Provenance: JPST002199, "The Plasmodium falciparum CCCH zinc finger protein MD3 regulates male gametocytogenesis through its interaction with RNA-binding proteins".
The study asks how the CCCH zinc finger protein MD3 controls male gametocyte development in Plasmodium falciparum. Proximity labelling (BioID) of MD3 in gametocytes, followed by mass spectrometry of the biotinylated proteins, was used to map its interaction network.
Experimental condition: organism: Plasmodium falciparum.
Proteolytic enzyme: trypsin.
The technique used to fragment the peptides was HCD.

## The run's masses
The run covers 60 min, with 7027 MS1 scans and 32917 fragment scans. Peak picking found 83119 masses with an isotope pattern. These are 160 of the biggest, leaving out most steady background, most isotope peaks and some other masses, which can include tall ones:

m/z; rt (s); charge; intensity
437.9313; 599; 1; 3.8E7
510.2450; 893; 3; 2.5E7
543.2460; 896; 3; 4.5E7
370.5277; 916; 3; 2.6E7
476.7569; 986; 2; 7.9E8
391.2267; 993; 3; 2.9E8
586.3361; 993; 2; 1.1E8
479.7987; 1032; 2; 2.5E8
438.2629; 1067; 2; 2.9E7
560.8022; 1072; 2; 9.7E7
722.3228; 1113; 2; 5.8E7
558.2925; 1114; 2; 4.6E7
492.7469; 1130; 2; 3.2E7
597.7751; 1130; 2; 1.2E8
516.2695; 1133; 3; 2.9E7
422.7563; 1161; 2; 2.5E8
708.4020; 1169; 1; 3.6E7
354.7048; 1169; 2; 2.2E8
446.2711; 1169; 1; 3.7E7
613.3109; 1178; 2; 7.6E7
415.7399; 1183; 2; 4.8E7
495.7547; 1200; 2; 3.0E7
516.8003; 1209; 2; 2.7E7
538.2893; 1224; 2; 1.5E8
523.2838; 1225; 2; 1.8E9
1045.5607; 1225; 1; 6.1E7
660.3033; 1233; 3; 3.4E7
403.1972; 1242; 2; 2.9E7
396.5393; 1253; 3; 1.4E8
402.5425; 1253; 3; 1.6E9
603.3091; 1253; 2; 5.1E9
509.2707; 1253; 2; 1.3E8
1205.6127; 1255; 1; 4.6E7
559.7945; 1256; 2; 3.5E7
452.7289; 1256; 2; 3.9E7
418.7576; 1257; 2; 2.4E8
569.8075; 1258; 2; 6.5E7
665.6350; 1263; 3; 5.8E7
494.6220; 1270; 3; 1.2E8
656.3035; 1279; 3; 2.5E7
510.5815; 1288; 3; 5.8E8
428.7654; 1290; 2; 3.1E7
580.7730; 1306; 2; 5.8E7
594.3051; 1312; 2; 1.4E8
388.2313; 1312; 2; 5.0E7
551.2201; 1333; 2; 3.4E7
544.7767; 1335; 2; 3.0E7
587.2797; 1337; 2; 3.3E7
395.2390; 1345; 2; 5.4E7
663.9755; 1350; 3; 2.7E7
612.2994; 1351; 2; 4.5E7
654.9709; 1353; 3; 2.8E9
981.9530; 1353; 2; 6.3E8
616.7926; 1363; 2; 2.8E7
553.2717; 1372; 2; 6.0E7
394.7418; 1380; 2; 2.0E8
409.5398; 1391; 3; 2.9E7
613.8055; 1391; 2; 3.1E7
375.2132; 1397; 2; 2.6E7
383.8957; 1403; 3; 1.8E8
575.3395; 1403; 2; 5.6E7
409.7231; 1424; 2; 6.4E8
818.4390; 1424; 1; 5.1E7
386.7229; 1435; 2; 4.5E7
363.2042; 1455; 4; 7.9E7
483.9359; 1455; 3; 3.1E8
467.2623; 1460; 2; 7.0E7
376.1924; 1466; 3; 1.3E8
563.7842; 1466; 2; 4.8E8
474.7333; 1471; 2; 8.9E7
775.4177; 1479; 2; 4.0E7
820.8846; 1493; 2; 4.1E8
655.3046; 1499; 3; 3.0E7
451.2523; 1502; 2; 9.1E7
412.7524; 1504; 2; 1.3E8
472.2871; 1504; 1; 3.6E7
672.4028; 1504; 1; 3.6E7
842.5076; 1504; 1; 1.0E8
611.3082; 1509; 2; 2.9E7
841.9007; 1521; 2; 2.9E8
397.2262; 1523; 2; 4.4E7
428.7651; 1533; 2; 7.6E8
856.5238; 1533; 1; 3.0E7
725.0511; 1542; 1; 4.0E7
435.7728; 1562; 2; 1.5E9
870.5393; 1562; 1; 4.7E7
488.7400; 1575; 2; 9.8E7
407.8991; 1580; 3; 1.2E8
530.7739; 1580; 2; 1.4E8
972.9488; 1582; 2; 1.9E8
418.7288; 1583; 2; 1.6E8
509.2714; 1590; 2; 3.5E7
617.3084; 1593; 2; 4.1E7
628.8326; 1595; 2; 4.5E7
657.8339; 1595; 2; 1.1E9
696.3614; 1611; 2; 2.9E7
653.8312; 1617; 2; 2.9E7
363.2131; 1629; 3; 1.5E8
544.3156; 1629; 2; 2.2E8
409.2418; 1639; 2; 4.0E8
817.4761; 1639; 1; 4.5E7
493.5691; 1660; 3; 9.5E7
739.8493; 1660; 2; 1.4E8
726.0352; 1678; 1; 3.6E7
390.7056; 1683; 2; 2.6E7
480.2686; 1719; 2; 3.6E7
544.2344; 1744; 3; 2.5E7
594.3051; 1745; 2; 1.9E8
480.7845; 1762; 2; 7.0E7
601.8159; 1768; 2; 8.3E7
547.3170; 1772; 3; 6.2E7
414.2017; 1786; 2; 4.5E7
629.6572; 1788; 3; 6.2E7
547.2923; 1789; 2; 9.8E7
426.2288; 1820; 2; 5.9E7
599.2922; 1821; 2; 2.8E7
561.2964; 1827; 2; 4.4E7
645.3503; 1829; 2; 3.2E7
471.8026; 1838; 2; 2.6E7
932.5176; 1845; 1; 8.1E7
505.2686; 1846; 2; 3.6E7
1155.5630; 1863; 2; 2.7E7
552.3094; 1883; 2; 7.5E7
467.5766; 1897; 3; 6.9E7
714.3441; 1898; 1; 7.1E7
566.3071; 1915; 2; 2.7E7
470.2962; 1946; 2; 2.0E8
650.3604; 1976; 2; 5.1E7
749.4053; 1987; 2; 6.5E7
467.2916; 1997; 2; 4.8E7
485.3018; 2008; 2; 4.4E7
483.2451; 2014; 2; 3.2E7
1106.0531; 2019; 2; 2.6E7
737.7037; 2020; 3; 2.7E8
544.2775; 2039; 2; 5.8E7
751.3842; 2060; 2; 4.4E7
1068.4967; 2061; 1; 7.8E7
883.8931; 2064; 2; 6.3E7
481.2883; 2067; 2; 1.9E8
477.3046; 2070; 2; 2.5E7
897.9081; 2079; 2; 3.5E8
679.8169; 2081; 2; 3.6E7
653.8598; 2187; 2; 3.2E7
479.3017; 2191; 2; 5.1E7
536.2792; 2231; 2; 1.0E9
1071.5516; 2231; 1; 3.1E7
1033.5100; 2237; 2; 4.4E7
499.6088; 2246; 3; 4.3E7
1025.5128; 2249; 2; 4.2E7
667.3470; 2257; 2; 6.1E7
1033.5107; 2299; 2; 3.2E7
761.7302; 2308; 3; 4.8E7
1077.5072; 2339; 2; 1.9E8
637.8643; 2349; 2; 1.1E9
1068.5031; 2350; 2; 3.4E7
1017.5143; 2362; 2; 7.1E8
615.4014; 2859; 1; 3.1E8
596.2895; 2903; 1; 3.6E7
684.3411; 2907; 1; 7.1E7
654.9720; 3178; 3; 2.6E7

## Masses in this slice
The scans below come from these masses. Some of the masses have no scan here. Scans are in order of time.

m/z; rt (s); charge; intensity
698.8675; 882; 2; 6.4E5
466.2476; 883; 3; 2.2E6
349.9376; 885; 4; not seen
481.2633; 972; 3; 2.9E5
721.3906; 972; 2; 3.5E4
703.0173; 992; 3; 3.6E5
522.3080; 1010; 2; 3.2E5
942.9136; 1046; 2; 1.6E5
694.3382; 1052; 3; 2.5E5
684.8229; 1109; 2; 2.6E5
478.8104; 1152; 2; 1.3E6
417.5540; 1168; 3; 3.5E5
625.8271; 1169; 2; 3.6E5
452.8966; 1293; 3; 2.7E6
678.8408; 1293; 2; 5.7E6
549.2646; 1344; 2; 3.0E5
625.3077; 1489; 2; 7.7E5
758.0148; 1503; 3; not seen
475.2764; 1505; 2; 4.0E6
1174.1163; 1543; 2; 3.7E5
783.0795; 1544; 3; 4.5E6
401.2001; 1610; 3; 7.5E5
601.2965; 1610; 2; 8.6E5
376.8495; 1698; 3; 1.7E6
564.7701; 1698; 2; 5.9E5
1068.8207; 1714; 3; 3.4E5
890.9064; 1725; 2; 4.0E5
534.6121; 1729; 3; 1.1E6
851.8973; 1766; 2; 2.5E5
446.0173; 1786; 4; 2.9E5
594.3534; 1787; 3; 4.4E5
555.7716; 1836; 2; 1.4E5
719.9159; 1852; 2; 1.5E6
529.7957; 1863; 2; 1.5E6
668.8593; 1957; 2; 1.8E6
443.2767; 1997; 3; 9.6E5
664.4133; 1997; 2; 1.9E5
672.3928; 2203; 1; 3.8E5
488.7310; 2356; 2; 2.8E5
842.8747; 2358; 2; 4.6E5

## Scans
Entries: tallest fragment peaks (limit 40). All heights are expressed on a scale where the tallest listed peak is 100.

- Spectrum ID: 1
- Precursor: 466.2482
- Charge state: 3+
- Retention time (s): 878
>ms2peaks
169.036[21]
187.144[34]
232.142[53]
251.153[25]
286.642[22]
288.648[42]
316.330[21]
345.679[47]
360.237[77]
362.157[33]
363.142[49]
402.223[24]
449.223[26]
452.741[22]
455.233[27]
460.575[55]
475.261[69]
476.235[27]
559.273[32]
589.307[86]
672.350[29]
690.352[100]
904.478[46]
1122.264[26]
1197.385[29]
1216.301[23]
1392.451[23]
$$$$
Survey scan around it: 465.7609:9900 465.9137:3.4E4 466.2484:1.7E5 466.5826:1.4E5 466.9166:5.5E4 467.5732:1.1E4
Ions assigned: 232.142 is y2, 286.642 is y5-NH3²⁺, 288.648 is b5-H2O²⁺, 345.679 is y6²⁺, 360.237 is y3, 362.157 is b3-H2O, 363.142 is b3-NH3, 402.223 is y7²⁺, 452.741 is y8²⁺, 460.575 is parent-NH3³⁺, 475.261 is y4, 589.307 is y5, 672.350 is y6-H2O, 690.352 is y6, 904.478 is y8
Possible sequences:
1) QNHITITNDKGR - 99%

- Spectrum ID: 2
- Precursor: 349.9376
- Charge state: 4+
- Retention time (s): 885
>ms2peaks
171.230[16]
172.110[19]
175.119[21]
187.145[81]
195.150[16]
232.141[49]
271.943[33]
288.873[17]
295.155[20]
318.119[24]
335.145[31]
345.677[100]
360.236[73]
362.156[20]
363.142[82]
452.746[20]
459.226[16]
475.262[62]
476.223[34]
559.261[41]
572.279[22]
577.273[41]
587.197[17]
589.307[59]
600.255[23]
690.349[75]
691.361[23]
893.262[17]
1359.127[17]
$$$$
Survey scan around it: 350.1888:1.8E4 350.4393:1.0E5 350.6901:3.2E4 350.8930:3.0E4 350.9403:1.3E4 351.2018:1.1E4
Same neutral mass as scan 1, in a different charge state and at about the same time. Shared peaks include scan 1's y2, y3, y4, y5, y6, y6²⁺ and y8²⁺.
Ions assigned: 172.110 is y3-NH3²⁺, 175.119 is y1, 232.141 is y2, 295.155 is y5²⁺, 345.677 is y6²⁺, 360.236 is y3, 362.156 is b3-H2O, 363.142 is b3-NH3, 452.746 is y8²⁺, 475.262 is y4, 476.223 is b4-NH3, 572.279 is y5-NH3, 577.273 is b5-NH3, 589.307 is y5, 690.349 is y6
Possible sequences:
1) QNHITITNDKGR - 99%

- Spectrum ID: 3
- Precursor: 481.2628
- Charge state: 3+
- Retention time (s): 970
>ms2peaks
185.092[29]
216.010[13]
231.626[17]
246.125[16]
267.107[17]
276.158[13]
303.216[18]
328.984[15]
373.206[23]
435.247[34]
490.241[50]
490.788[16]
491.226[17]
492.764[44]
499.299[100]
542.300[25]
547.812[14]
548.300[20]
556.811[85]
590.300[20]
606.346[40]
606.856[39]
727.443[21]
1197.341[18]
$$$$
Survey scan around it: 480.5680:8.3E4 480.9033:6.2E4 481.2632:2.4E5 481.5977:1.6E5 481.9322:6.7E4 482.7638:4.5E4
Ions assigned: 303.216 is y2, 490.788 is y8-NH3²⁺, 499.299 is y8²⁺, 547.812 is y9-H2O²⁺, 548.300 is y9-NH3²⁺, 556.811 is y9²⁺, 606.346 is y10²⁺, 727.443 is y6
Possible sequences:
1) ETVDNRPLVDRK - 90%

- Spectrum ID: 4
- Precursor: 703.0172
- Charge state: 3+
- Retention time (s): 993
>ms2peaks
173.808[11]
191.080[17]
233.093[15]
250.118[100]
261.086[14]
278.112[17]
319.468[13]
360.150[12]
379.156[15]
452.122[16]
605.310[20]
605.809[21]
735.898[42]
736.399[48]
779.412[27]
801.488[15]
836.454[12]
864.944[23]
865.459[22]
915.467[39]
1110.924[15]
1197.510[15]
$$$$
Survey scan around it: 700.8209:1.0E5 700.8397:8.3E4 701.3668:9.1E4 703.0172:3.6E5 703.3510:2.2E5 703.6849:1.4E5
Ions assigned: 250.118 is a2, 261.086 is b2-NH3, 278.112 is b2, 360.150 is int(TGNS), 379.156 is b3, 735.898 is y13²⁺, 736.399 is y13²⁺ isotope, 779.412 is y14²⁺, 801.488 is y7, 864.944 is y16²⁺, 915.467 is y17²⁺
Possible sequences:
1) NYTGNSPSENNKKVNEALK - 90%

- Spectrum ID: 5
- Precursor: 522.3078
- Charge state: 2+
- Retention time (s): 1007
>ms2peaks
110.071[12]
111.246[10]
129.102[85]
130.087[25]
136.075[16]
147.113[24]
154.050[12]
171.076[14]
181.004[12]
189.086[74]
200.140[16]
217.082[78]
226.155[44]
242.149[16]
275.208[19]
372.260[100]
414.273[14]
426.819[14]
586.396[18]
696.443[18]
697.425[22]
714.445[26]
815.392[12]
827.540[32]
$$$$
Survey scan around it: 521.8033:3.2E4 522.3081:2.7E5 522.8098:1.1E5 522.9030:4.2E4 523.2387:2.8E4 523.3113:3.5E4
Ions assigned: 129.102 is y1-H2O, 130.087 is y1-NH3, 147.113 is y1, 189.086 is a2, 217.082 is b2, 226.155 is int(PK), 242.149 is int(IQ), 275.208 is y2, 372.260 is y3, 414.273 is y7²⁺, 586.396 is y5, 696.443 is y6-H2O, 697.425 is y6-NH3, 714.445 is y6, 827.540 is y7
Possible sequences:
1) SEIQTIPKK - 99%

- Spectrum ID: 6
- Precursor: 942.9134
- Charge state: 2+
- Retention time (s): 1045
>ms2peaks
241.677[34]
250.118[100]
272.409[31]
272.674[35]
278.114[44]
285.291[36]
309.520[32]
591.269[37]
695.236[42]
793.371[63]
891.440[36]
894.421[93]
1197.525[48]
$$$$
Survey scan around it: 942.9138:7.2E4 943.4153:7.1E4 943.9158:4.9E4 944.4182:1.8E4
Ions assigned: 250.118 is a2, 278.114 is b2, 591.269 is y5, 793.371 is y7, 894.421 is y8
Possible sequences:
1) NYEQNDNITTTNTNDK - 90%

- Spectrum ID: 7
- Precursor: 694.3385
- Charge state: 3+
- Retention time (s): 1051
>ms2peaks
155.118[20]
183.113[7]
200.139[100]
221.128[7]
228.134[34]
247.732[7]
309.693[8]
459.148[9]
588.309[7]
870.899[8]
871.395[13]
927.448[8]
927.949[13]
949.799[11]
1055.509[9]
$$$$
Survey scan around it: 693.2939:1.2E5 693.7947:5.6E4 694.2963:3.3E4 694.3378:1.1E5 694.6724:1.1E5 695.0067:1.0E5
Ions assigned: 200.139 is a2, 228.134 is b2, 459.148 is int(NDND), 588.309 is y5, 870.899 is y15²⁺, 871.395 is y15²⁺ isotope, 927.448 is y16²⁺, 927.949 is y16²⁺ isotope
Possible sequences:
1) NIINDNDVQSDHKNNNVK - 60%

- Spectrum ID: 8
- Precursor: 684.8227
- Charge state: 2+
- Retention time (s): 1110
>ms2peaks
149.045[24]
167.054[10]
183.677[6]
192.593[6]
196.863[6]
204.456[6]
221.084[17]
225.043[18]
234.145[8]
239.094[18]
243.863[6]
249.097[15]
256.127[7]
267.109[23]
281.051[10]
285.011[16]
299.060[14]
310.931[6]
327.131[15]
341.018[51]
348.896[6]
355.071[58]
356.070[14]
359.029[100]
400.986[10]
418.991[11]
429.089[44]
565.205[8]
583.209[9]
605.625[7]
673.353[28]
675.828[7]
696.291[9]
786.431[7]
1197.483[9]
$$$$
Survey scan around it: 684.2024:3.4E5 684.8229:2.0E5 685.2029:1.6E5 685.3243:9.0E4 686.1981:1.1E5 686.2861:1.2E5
Ions assigned: 234.145 is y2, 249.097 is b2-H2O, 267.109 is b2, 565.205 is b5-H2O, 583.209 is b5, 673.353 is y6, 675.828 is parent-H2O²⁺, 696.291 is b6, 786.431 is y7
Possible sequences:
1) EHSNDIPNDISK - 90%

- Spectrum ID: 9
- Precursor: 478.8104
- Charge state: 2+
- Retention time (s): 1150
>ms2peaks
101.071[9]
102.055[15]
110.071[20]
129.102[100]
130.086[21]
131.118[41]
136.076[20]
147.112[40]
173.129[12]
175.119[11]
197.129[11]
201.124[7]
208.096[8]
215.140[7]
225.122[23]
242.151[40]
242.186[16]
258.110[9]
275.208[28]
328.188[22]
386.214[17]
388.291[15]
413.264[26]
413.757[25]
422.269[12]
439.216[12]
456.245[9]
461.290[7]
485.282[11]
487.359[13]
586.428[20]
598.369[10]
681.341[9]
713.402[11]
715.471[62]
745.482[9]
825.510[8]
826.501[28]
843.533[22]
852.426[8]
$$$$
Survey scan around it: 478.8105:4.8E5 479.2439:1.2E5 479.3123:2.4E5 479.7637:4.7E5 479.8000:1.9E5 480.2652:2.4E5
Ions assigned: 101.071 is Imm-Q, 102.055 is Imm-E, 129.102 is y1-H2O, 130.086 is y1-NH3, 147.112 is y1, 225.122 is b2-NH3, 242.151 is b2, 242.186 is int(IK), 258.110 is int(QE), 275.208 is y2, 328.188 is int(EVV), 388.291 is y3, 413.264 is y7-H2O²⁺, 413.757 is y7-NH3²⁺, 422.269 is y7²⁺, 456.245 is int(QEVV), 487.359 is y4, 586.428 is y5, 715.471 is y6, 825.510 is y7-H2O, 826.501 is y7-NH3, 843.533 is y7
Possible sequences:
1) IQEVVIKK - 99%

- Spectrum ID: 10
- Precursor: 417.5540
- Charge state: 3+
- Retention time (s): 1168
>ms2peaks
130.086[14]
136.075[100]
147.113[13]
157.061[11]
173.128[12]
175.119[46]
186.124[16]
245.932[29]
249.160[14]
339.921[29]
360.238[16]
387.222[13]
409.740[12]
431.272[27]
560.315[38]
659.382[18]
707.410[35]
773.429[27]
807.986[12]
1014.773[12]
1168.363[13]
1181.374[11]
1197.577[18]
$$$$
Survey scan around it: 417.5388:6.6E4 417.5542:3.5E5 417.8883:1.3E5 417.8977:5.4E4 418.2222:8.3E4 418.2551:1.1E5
Ions assigned: 136.075 is Imm-Y, 175.119 is y1, 186.124 is int(GK), 360.238 is y3, 387.222 is y7²⁺, 431.272 is y4, 560.315 is y5, 659.382 is y6, 773.429 is y7
Possible sequences:
1) NSLYNVEAGKR - 99%

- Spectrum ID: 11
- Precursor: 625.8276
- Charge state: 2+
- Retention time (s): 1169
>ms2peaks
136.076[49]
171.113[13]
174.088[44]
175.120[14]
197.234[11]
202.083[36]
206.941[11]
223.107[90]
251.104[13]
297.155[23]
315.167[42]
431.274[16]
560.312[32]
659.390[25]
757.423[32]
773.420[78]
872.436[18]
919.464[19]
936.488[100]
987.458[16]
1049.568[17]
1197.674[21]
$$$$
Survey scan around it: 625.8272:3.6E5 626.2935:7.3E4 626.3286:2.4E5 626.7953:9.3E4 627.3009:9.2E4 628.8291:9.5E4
Same neutral mass as scan 10, in a different charge state and at about the same time. Shared peaks include scan 10's y1, y4, y5, y6 and y7.
Ions assigned: 136.076 is Imm-Y, 174.088 is a2, 175.120 is y1, 202.083 is b2, 297.155 is b3-H2O, 315.167 is b3, 431.274 is y4, 560.312 is y5, 659.390 is y6, 773.420 is y7, 919.464 is y8-NH3, 936.488 is y8, 1049.568 is y9
Possible sequences:
1) NSLYNVEAGKR - 99%

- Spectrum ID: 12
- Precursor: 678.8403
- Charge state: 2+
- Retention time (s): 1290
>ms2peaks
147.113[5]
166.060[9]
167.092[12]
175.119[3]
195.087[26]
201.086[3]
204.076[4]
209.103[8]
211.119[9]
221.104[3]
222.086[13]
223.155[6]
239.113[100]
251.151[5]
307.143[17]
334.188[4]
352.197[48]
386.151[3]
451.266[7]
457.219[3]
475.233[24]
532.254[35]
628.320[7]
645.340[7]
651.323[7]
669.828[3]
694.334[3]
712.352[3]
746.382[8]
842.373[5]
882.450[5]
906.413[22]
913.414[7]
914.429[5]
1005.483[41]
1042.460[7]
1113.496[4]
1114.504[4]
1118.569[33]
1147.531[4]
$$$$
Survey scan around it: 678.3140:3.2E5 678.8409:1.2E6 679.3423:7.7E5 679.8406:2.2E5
Ions assigned: 147.113 is y1, 211.119 is a2, 221.104 is b2-H2O, 223.155 is int(HI-CO), 239.113 is b2, 251.151 is int(HI), 307.143 is y2, 334.188 is b3-H2O, 352.197 is b3, 386.151 is int(GPAC[+57.0215]), 451.266 is b4, 475.233 is y4, 532.254 is y5, 628.320 is y11²⁺, 645.340 is y6, 669.828 is parent-H2O²⁺, 694.334 is b6-H2O, 712.352 is b6, 746.382 is y7, 882.450 is b8, 906.413 is y8, 1005.483 is y9, 1118.569 is y10
Possible sequences:
1) THIVC[+57.0215]TLGPAC[+57.0215]K - 99%

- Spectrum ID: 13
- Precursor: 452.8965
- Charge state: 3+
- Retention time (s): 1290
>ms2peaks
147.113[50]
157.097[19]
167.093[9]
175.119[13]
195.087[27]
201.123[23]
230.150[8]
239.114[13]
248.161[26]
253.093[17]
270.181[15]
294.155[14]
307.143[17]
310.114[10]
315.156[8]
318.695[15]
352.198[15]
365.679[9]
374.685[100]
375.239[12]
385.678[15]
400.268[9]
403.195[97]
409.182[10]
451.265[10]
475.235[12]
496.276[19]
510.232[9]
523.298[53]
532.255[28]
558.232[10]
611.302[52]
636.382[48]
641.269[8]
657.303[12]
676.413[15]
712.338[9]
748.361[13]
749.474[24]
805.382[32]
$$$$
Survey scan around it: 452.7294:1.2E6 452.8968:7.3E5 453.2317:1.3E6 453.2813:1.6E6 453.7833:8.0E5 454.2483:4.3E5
The same neutral mass as scan 12, in a different charge state and at about the same time. Shared peaks include that scan's b2, b3, b4, b6, y1, y2, y4 and y5.
Ions assigned: 147.113 is y1, 239.114 is b2, 307.143 is y2, 352.198 is b3, 451.265 is b4, 475.235 is y4, 532.255 is y5, 611.302 is b5, 712.338 is b6
Possible sequences:
1) THIVC[+57.0215]TLGPAC[+57.0215]K - 99%

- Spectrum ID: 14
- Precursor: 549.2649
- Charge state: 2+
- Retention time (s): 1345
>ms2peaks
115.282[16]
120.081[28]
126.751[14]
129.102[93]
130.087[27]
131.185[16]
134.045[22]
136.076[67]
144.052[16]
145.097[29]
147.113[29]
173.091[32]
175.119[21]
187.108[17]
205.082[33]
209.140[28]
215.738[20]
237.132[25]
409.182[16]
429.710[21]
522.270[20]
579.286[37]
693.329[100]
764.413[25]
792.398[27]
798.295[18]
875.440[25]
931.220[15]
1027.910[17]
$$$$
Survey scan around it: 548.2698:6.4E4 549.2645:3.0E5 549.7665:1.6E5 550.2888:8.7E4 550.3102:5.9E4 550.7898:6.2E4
Ions assigned: 134.045 is y1, 205.082 is y2, 209.140 is a2, 237.132 is b2, 409.182 is b4, 522.270 is b5, 579.286 is b6, 693.329 is b7, 792.398 is b8, 875.440 is b9-H2O
Possible sequences:
1) HVGDLGNVTAD - 99%

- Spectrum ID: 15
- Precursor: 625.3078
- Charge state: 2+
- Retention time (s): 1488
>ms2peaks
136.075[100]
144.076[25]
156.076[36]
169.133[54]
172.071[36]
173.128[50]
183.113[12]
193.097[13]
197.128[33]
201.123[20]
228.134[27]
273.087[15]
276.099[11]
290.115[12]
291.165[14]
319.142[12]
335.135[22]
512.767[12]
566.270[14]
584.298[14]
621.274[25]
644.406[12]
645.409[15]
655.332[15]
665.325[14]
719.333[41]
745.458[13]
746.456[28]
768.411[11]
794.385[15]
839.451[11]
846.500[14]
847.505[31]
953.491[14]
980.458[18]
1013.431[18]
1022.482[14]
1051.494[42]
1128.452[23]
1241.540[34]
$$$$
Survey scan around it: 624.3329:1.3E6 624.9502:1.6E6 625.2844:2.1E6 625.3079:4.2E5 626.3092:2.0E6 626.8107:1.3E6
Ions assigned: 228.134 is b2, 291.165 is y3, 665.325 is y6, 1022.482 is y9
Possible sequences:
1) INDELC[+57.0215]TISGK - 90%

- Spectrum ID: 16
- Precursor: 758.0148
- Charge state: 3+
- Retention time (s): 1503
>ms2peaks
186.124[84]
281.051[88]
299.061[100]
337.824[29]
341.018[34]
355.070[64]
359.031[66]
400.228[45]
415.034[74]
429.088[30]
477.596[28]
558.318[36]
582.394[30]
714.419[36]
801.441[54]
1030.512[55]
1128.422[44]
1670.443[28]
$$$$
Ions assigned: 186.124 is a2, 558.318 is y6, 714.419 is y8, 801.441 is y9, 1030.512 is y11, 1128.422 is b10
Possible sequences:
1) NVNSDHMESNINDSGVSLGGPK as its M+1 isotope - 60%

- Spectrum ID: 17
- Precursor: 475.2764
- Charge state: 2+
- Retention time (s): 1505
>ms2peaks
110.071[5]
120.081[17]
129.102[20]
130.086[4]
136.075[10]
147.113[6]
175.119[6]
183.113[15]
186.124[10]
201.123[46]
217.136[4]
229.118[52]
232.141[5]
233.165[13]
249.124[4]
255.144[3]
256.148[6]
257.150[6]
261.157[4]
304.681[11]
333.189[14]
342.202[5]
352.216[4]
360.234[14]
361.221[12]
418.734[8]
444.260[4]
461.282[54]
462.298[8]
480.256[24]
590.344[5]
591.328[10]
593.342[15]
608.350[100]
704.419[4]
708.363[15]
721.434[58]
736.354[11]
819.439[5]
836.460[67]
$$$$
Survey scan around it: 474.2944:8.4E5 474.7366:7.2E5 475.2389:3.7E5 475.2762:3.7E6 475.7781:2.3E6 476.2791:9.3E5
Ions assigned: 120.081 is Imm-F, 129.102 is y1-H2O, 130.086 is y1-NH3, 147.113 is y1, 201.123 is a2, 229.118 is b2, 233.165 is int(IF-CO), 249.124 is int(FT), 261.157 is int(IF), 304.681 is y5²⁺, 342.202 is b3, 352.216 is y6-H2O²⁺, 360.234 is y3, 361.221 is y6²⁺, 418.734 is y7²⁺, 444.260 is y4-NH3, 461.282 is y4, 590.344 is y5-H2O, 591.328 is y5-NH3, 608.350 is y5, 721.434 is y6, 819.439 is y7-NH3, 836.460 is y7
Possible sequences:
1) IDIFTGRK - 99%

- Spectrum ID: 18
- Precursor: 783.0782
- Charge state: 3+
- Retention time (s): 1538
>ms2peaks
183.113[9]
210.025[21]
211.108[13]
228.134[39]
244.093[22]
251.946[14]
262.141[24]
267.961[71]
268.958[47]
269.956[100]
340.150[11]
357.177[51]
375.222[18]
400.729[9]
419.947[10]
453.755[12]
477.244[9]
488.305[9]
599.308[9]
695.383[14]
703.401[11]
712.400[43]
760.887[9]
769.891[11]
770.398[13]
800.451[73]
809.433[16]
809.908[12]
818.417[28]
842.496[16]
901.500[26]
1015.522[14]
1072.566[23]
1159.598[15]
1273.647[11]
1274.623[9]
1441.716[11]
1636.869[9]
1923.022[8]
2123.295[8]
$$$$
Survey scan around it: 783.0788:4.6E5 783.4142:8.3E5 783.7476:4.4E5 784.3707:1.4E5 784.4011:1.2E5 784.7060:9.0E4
Ions assigned: 211.108 is b2-NH3, 228.134 is b2, 244.093 is int(NE), 262.141 is y2, 340.150 is b3-NH3, 357.177 is b3, 375.222 is y3, 400.729 is y7²⁺, 453.755 is b8²⁺, 477.244 is int(PPPAN), 488.305 is y4, 695.383 is b6-NH3, 703.401 is y6, 712.400 is b6, 760.887 is y15-H2O²⁺, 769.891 is y15²⁺, 770.398 is y15²⁺ isotope, 800.451 is y7, 809.908 is y16-NH3²⁺, 818.417 is y16²⁺, 901.500 is y8, 1015.522 is y9, 1072.566 is y10, 1159.598 is y11, 1273.647 is y12, 1441.716 is y14
Possible sequences:
1) INEIKNPPPANSGNTPNTLLDK - 99%

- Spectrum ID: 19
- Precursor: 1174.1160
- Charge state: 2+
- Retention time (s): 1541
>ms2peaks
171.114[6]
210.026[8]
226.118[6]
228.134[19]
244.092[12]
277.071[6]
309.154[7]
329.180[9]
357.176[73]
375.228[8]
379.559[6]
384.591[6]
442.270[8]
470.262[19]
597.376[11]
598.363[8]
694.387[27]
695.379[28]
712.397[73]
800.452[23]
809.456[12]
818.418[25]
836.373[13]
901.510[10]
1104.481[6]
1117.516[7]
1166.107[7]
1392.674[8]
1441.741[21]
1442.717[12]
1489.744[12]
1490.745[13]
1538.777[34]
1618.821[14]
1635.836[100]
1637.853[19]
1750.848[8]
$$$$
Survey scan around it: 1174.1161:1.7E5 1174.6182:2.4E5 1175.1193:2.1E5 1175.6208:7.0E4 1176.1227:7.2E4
The same neutral mass as scan 18, at another charge and at about the same time. Recurring here: scan 18's b2, b3, b6, y3, y7, y8, y14 and y16²⁺.
Ions assigned: 228.134 is b2, 244.092 is int(NE), 309.154 is int(NPP), 329.180 is a3, 357.176 is b3, 375.228 is y3, 442.270 is a4, 470.262 is b4, 598.363 is b5, 694.387 is b6-H2O, 695.379 is b6-NH3, 712.397 is b6, 800.452 is y7, 809.456 is b7, 818.418 is y16²⁺, 901.510 is y8, 1441.741 is y14, 1538.777 is y15, 1618.821 is y16-NH3, 1635.836 is y16
Possible sequences:
1) INEIKNPPPANSGNTPNTLLDK - 90%

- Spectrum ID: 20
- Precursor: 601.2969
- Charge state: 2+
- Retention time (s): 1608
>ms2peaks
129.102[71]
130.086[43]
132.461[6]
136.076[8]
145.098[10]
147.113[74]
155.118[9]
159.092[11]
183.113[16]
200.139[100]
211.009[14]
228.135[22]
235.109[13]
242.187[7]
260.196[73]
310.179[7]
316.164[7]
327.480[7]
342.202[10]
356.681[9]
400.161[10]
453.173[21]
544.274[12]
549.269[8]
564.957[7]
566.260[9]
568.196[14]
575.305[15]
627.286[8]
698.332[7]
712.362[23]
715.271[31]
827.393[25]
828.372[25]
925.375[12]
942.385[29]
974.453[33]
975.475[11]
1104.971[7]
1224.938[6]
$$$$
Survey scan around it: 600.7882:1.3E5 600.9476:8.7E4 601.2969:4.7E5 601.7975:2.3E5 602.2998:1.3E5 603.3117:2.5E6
Ions assigned: 129.102 is y1-H2O, 130.086 is y1-NH3, 147.113 is y1, 200.139 is a2, 228.135 is b2, 242.187 is y2-H2O, 260.196 is y2, 356.681 is y6²⁺, 400.161 is int(FDH), 453.173 is int(DHAE), 544.274 is y9²⁺, 575.305 is y5, 627.286 is b5, 698.332 is b6, 712.362 is y6, 827.393 is y7, 925.375 is b8-NH3, 942.385 is b8, 974.453 is y8
Possible sequences:
1) NLFDHAEDIK - 99%

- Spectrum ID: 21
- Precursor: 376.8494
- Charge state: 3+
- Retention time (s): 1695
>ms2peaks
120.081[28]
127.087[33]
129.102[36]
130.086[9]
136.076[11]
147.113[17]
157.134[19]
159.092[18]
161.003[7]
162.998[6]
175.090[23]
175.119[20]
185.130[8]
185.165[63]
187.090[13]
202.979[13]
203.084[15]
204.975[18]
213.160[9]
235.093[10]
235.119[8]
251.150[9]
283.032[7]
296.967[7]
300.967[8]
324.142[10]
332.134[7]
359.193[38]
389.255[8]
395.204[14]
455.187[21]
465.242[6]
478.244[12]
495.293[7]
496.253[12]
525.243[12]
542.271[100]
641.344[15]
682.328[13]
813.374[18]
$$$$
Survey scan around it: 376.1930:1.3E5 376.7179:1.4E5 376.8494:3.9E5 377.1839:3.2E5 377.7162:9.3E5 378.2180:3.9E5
Ions assigned: 129.102 is y1-H2O, 130.086 is y1-NH3, 147.113 is y1, 157.134 is a2, 159.092 is Imm-W, 185.130 is b2, 359.193 is y3, 455.187 is int(MWH), 478.244 is y4-H2O, 496.253 is y4, 682.328 is y5, 813.374 is y6
Possible sequences:
1) LAMMWHPDK - 99%

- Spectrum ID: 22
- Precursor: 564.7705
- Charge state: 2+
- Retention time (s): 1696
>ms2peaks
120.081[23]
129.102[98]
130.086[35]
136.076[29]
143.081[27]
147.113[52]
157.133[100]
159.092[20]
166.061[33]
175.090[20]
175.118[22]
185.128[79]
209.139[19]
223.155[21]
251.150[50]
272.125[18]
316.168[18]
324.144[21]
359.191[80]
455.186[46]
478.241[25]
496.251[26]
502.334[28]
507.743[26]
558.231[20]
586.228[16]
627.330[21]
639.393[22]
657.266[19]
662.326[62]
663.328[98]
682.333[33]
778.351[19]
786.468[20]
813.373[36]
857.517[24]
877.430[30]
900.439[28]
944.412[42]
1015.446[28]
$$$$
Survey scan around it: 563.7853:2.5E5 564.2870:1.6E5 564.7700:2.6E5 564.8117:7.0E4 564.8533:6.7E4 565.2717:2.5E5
The same neutral mass as scan 21, in a different charge state and at about the same time. The peaks in common include that scan's b2, y1, y3, y4, y5 and y6.
Ions assigned: 129.102 is y1-H2O, 130.086 is y1-NH3, 147.113 is y1, 157.133 is a2, 159.092 is Imm-W, 185.128 is b2, 316.168 is b3, 324.144 is int(WH), 359.191 is y3, 455.186 is int(MWH), 478.241 is y4-H2O, 496.251 is y4, 586.228 is int(MMWH), 682.333 is y5, 813.373 is y6, 944.412 is y7, 1015.446 is y8
Possible sequences:
1) LAMMWHPDK - 99%

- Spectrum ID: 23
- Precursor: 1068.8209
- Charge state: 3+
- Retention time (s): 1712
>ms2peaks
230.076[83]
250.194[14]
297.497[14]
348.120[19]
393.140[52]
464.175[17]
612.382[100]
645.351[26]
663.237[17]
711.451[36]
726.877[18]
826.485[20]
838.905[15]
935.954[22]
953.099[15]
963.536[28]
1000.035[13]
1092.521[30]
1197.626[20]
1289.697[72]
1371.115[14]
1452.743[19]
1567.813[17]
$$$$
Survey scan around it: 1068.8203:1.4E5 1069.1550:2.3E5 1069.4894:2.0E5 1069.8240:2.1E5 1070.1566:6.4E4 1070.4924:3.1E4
Ions assigned: 230.076 is b2, 393.140 is b3, 464.175 is b4, 612.382 is y5, 645.351 is y11²⁺, 711.451 is y6, 726.877 is y12²⁺, 826.485 is y7, 963.536 is y8, 1092.521 is y19²⁺, 1289.697 is y11, 1452.743 is y12
Possible sequences:
1) DNYASEQNVADQSTDNYPTQHDVPVQLR - 90%

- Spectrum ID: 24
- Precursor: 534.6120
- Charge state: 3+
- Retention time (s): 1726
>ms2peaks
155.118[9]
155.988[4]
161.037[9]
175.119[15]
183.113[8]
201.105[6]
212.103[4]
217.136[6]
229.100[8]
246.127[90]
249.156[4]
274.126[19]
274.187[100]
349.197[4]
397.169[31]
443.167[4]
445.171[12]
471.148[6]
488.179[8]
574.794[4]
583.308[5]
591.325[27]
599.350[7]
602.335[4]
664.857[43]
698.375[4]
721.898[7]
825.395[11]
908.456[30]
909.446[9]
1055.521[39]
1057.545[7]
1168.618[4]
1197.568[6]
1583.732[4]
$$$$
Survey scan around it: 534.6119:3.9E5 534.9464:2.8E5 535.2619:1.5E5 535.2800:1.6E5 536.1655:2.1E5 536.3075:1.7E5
Ions assigned: 175.119 is y1, 212.103 is int(PN), 246.127 is a2, 274.126 is b2, 274.187 is y2, 591.325 is y10²⁺, 599.350 is y5, 664.857 is y11²⁺
Possible sequences:
1) C[+57.0215]IFPNSQRPLDVR - 90%

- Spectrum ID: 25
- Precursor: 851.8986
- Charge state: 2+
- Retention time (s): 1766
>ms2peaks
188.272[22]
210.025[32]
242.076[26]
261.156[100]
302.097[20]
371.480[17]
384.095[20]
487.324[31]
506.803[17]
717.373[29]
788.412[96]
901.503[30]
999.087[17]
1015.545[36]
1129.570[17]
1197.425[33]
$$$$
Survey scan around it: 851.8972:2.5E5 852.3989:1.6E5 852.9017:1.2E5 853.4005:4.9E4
Ions assigned: 242.076 is b3-H2O, 261.156 is y2, 302.097 is int(DEG), 487.324 is y4, 717.373 is y6, 788.412 is y7, 901.503 is y8, 1015.545 is y9, 1129.570 is y10
Possible sequences:
1) GSDEGQNNIADDLINK - 90%

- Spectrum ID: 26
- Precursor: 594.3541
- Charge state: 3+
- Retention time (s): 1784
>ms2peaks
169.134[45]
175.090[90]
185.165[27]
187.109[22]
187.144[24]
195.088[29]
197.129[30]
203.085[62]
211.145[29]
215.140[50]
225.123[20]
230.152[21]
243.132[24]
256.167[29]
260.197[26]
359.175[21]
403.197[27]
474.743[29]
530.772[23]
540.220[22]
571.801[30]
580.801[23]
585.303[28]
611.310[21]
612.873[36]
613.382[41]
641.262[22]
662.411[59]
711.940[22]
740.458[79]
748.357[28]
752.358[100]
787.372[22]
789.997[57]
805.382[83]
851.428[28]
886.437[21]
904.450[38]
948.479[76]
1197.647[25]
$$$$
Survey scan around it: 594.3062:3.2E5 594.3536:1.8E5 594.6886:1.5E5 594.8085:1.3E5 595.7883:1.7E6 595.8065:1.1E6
Ions assigned: 175.090 is a2, 187.144 is y3²⁺, 203.085 is b2, 256.167 is int(VGV), 260.197 is y2, 359.175 is b4, 612.873 is y12²⁺, 662.411 is y13²⁺, 711.940 is y14²⁺, 740.458 is y15²⁺, 789.997 is y16²⁺
Possible sequences:
1) AMVGVVGAGGRIDKPILK - 90%

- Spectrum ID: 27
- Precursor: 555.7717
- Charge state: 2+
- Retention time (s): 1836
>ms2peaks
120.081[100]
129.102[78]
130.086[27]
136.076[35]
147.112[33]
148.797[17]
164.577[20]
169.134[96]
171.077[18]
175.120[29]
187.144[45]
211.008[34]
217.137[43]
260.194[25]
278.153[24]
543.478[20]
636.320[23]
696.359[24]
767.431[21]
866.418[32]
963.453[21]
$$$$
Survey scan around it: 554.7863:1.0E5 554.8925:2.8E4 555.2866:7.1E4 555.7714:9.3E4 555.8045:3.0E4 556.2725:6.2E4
Ions assigned: none
Possible sequences: none found

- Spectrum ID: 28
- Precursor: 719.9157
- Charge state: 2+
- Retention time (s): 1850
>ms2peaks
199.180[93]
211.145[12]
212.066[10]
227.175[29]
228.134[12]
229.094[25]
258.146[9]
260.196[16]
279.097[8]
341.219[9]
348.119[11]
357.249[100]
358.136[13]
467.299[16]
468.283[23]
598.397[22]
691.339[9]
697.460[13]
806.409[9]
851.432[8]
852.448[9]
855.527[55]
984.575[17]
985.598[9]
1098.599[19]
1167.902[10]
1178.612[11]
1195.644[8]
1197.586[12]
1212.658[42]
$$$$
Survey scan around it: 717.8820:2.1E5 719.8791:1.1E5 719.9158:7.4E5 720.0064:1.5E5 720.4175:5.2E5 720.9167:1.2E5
Ions assigned: 199.180 is a2, 211.145 is int(PL), 227.175 is b2, 228.134 is int(IN), 229.094 is int(NN), 258.146 is int(GTV), 260.196 is y2, 341.219 is b3, 357.249 is y3, 358.136 is int(NNE), 467.299 is y4-H2O, 468.283 is y4-NH3, 598.397 is y5, 697.460 is y6, 855.527 is y8, 984.575 is y9, 1212.658 is y11
Possible sequences:
1) IINNEGTVLQPLK - 99%

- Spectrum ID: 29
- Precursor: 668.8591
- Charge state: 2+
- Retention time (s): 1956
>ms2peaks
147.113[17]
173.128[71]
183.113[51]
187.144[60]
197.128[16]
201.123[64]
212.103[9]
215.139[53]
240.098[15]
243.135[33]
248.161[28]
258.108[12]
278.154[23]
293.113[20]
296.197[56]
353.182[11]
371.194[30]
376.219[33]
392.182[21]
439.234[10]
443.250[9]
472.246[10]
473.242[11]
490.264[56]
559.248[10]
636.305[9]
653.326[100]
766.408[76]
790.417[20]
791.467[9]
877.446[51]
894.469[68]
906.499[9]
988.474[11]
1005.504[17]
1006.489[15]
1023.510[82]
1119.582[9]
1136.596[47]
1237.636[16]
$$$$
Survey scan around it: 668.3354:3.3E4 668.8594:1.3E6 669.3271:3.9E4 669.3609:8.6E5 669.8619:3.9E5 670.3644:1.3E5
Ions assigned: 147.113 is y1, 173.128 is a2, 183.113 is b2-H2O, 187.144 is int(TL-CO), 197.128 is int(TL-H2O), 201.123 is b2, 215.139 is int(TL), 240.098 is int(EQ-H2O), 243.135 is int(LE), 248.161 is y2, 258.108 is int(EQ), 296.197 is b3-H2O, 353.182 is int(LEQ-H2O), 371.194 is int(LEQ), 376.219 is y4, 443.250 is b4, 490.264 is y5, 636.305 is y6-NH3, 653.326 is y6, 766.408 is y7, 877.446 is y8-NH3, 894.469 is y8, 1005.504 is y9-H2O, 1006.489 is y9-NH3, 1023.510 is y9, 1136.596 is y10, 1237.636 is y11
Possible sequences:
1) VTLEQLYNGATK - 99%

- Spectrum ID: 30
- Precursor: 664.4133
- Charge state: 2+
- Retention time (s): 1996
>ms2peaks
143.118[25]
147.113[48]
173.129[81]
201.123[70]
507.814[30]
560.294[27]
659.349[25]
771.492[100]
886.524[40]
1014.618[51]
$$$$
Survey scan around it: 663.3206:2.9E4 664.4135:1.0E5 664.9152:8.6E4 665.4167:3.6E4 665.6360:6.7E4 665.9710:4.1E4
Ions assigned: 147.113 is y1, 173.129 is a2, 201.123 is b2, 507.814 is y9²⁺, 771.492 is y7, 886.524 is y8, 1014.618 is y9
Possible sequences:
1) TVIKDPISLTIK - 90%

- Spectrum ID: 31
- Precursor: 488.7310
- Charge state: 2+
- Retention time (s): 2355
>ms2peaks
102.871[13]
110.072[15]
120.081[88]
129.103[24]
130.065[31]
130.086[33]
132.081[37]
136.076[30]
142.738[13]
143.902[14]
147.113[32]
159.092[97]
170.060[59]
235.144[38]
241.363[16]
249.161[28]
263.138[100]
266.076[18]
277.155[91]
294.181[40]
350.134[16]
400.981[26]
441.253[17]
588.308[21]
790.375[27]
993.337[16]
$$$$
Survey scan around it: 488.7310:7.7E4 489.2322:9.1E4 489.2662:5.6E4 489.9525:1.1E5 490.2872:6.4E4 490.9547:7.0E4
Ions assigned: 120.081 is Imm-F, 129.103 is y1-H2O, 130.086 is y1-NH3, 147.113 is y1, 159.092 is Imm-W, 277.155 is y2-NH3, 294.181 is y2, 350.134 is int(SDF), 441.253 is y3, 588.308 is y4, 790.375 is y6
Possible sequences:
1) WSDFFFK - 99%

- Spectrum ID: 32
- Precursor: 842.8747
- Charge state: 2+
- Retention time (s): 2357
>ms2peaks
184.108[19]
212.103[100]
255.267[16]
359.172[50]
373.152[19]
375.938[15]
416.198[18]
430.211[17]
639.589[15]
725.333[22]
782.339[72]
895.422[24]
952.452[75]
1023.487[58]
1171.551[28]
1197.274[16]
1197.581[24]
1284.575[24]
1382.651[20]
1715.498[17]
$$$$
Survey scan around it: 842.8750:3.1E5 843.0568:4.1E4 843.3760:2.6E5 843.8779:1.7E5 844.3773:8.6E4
Ions assigned: 359.172 is int(PNF), 725.333 is y6, 782.339 is y7, 895.422 is y8, 952.452 is y9, 1023.487 is y10, 1284.575 is y12
Possible sequences:
1) GDMPNFAGLGGMDQFK - 90%

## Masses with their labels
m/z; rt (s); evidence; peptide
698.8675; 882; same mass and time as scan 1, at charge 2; QNHITITNDKGR
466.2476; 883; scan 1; QNHITITNDKGR
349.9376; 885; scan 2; QNHITITNDKGR
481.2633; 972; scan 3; ETVDNRPLVDRK
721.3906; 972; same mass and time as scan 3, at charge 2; ETVDNRPLVDRK
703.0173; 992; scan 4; NYTGNSPSENNKKVNEALK
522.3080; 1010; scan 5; SEIQTIPKK
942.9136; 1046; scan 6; NYEQNDNITTTNTNDK
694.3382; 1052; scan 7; NIINDNDVQSDHKNNNVK (uncertain)
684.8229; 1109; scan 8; EHSNDIPNDISK
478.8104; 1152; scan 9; IQEVVIKK
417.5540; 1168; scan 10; NSLYNVEAGKR
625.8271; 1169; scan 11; NSLYNVEAGKR
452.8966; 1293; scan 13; THIVC[+57.0215]TLGPAC[+57.0215]K
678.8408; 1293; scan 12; THIVC[+57.0215]TLGPAC[+57.0215]K
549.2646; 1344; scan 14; HVGDLGNVTAD
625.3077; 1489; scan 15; INDELC[+57.0215]TISGK
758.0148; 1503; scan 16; NVNSDHMESNINDSGVSLGGPK as its M+1 isotope (uncertain)
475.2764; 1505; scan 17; IDIFTGRK
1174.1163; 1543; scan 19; INEIKNPPPANSGNTPNTLLDK
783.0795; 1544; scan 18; INEIKNPPPANSGNTPNTLLDK
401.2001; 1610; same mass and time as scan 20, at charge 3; NLFDHAEDIK
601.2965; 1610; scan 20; NLFDHAEDIK
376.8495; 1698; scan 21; LAMMWHPDK
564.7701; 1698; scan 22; LAMMWHPDK
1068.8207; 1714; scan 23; DNYASEQNVADQSTDNYPTQHDVPVQLR
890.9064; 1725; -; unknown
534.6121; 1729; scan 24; C[+57.0215]IFPNSQRPLDVR
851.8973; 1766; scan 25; GSDEGQNNIADDLINK
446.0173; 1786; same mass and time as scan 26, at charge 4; AMVGVVGAGGRIDKPILK
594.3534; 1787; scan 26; AMVGVVGAGGRIDKPILK
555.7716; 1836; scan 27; unknown
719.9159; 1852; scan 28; IINNEGTVLQPLK
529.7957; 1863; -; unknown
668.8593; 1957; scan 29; VTLEQLYNGATK
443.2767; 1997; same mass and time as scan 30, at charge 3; TVIKDPISLTIK
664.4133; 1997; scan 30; TVIKDPISLTIK
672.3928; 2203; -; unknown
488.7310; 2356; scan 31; WSDFFFK
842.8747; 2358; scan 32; GDMPNFAGLGGMDQFK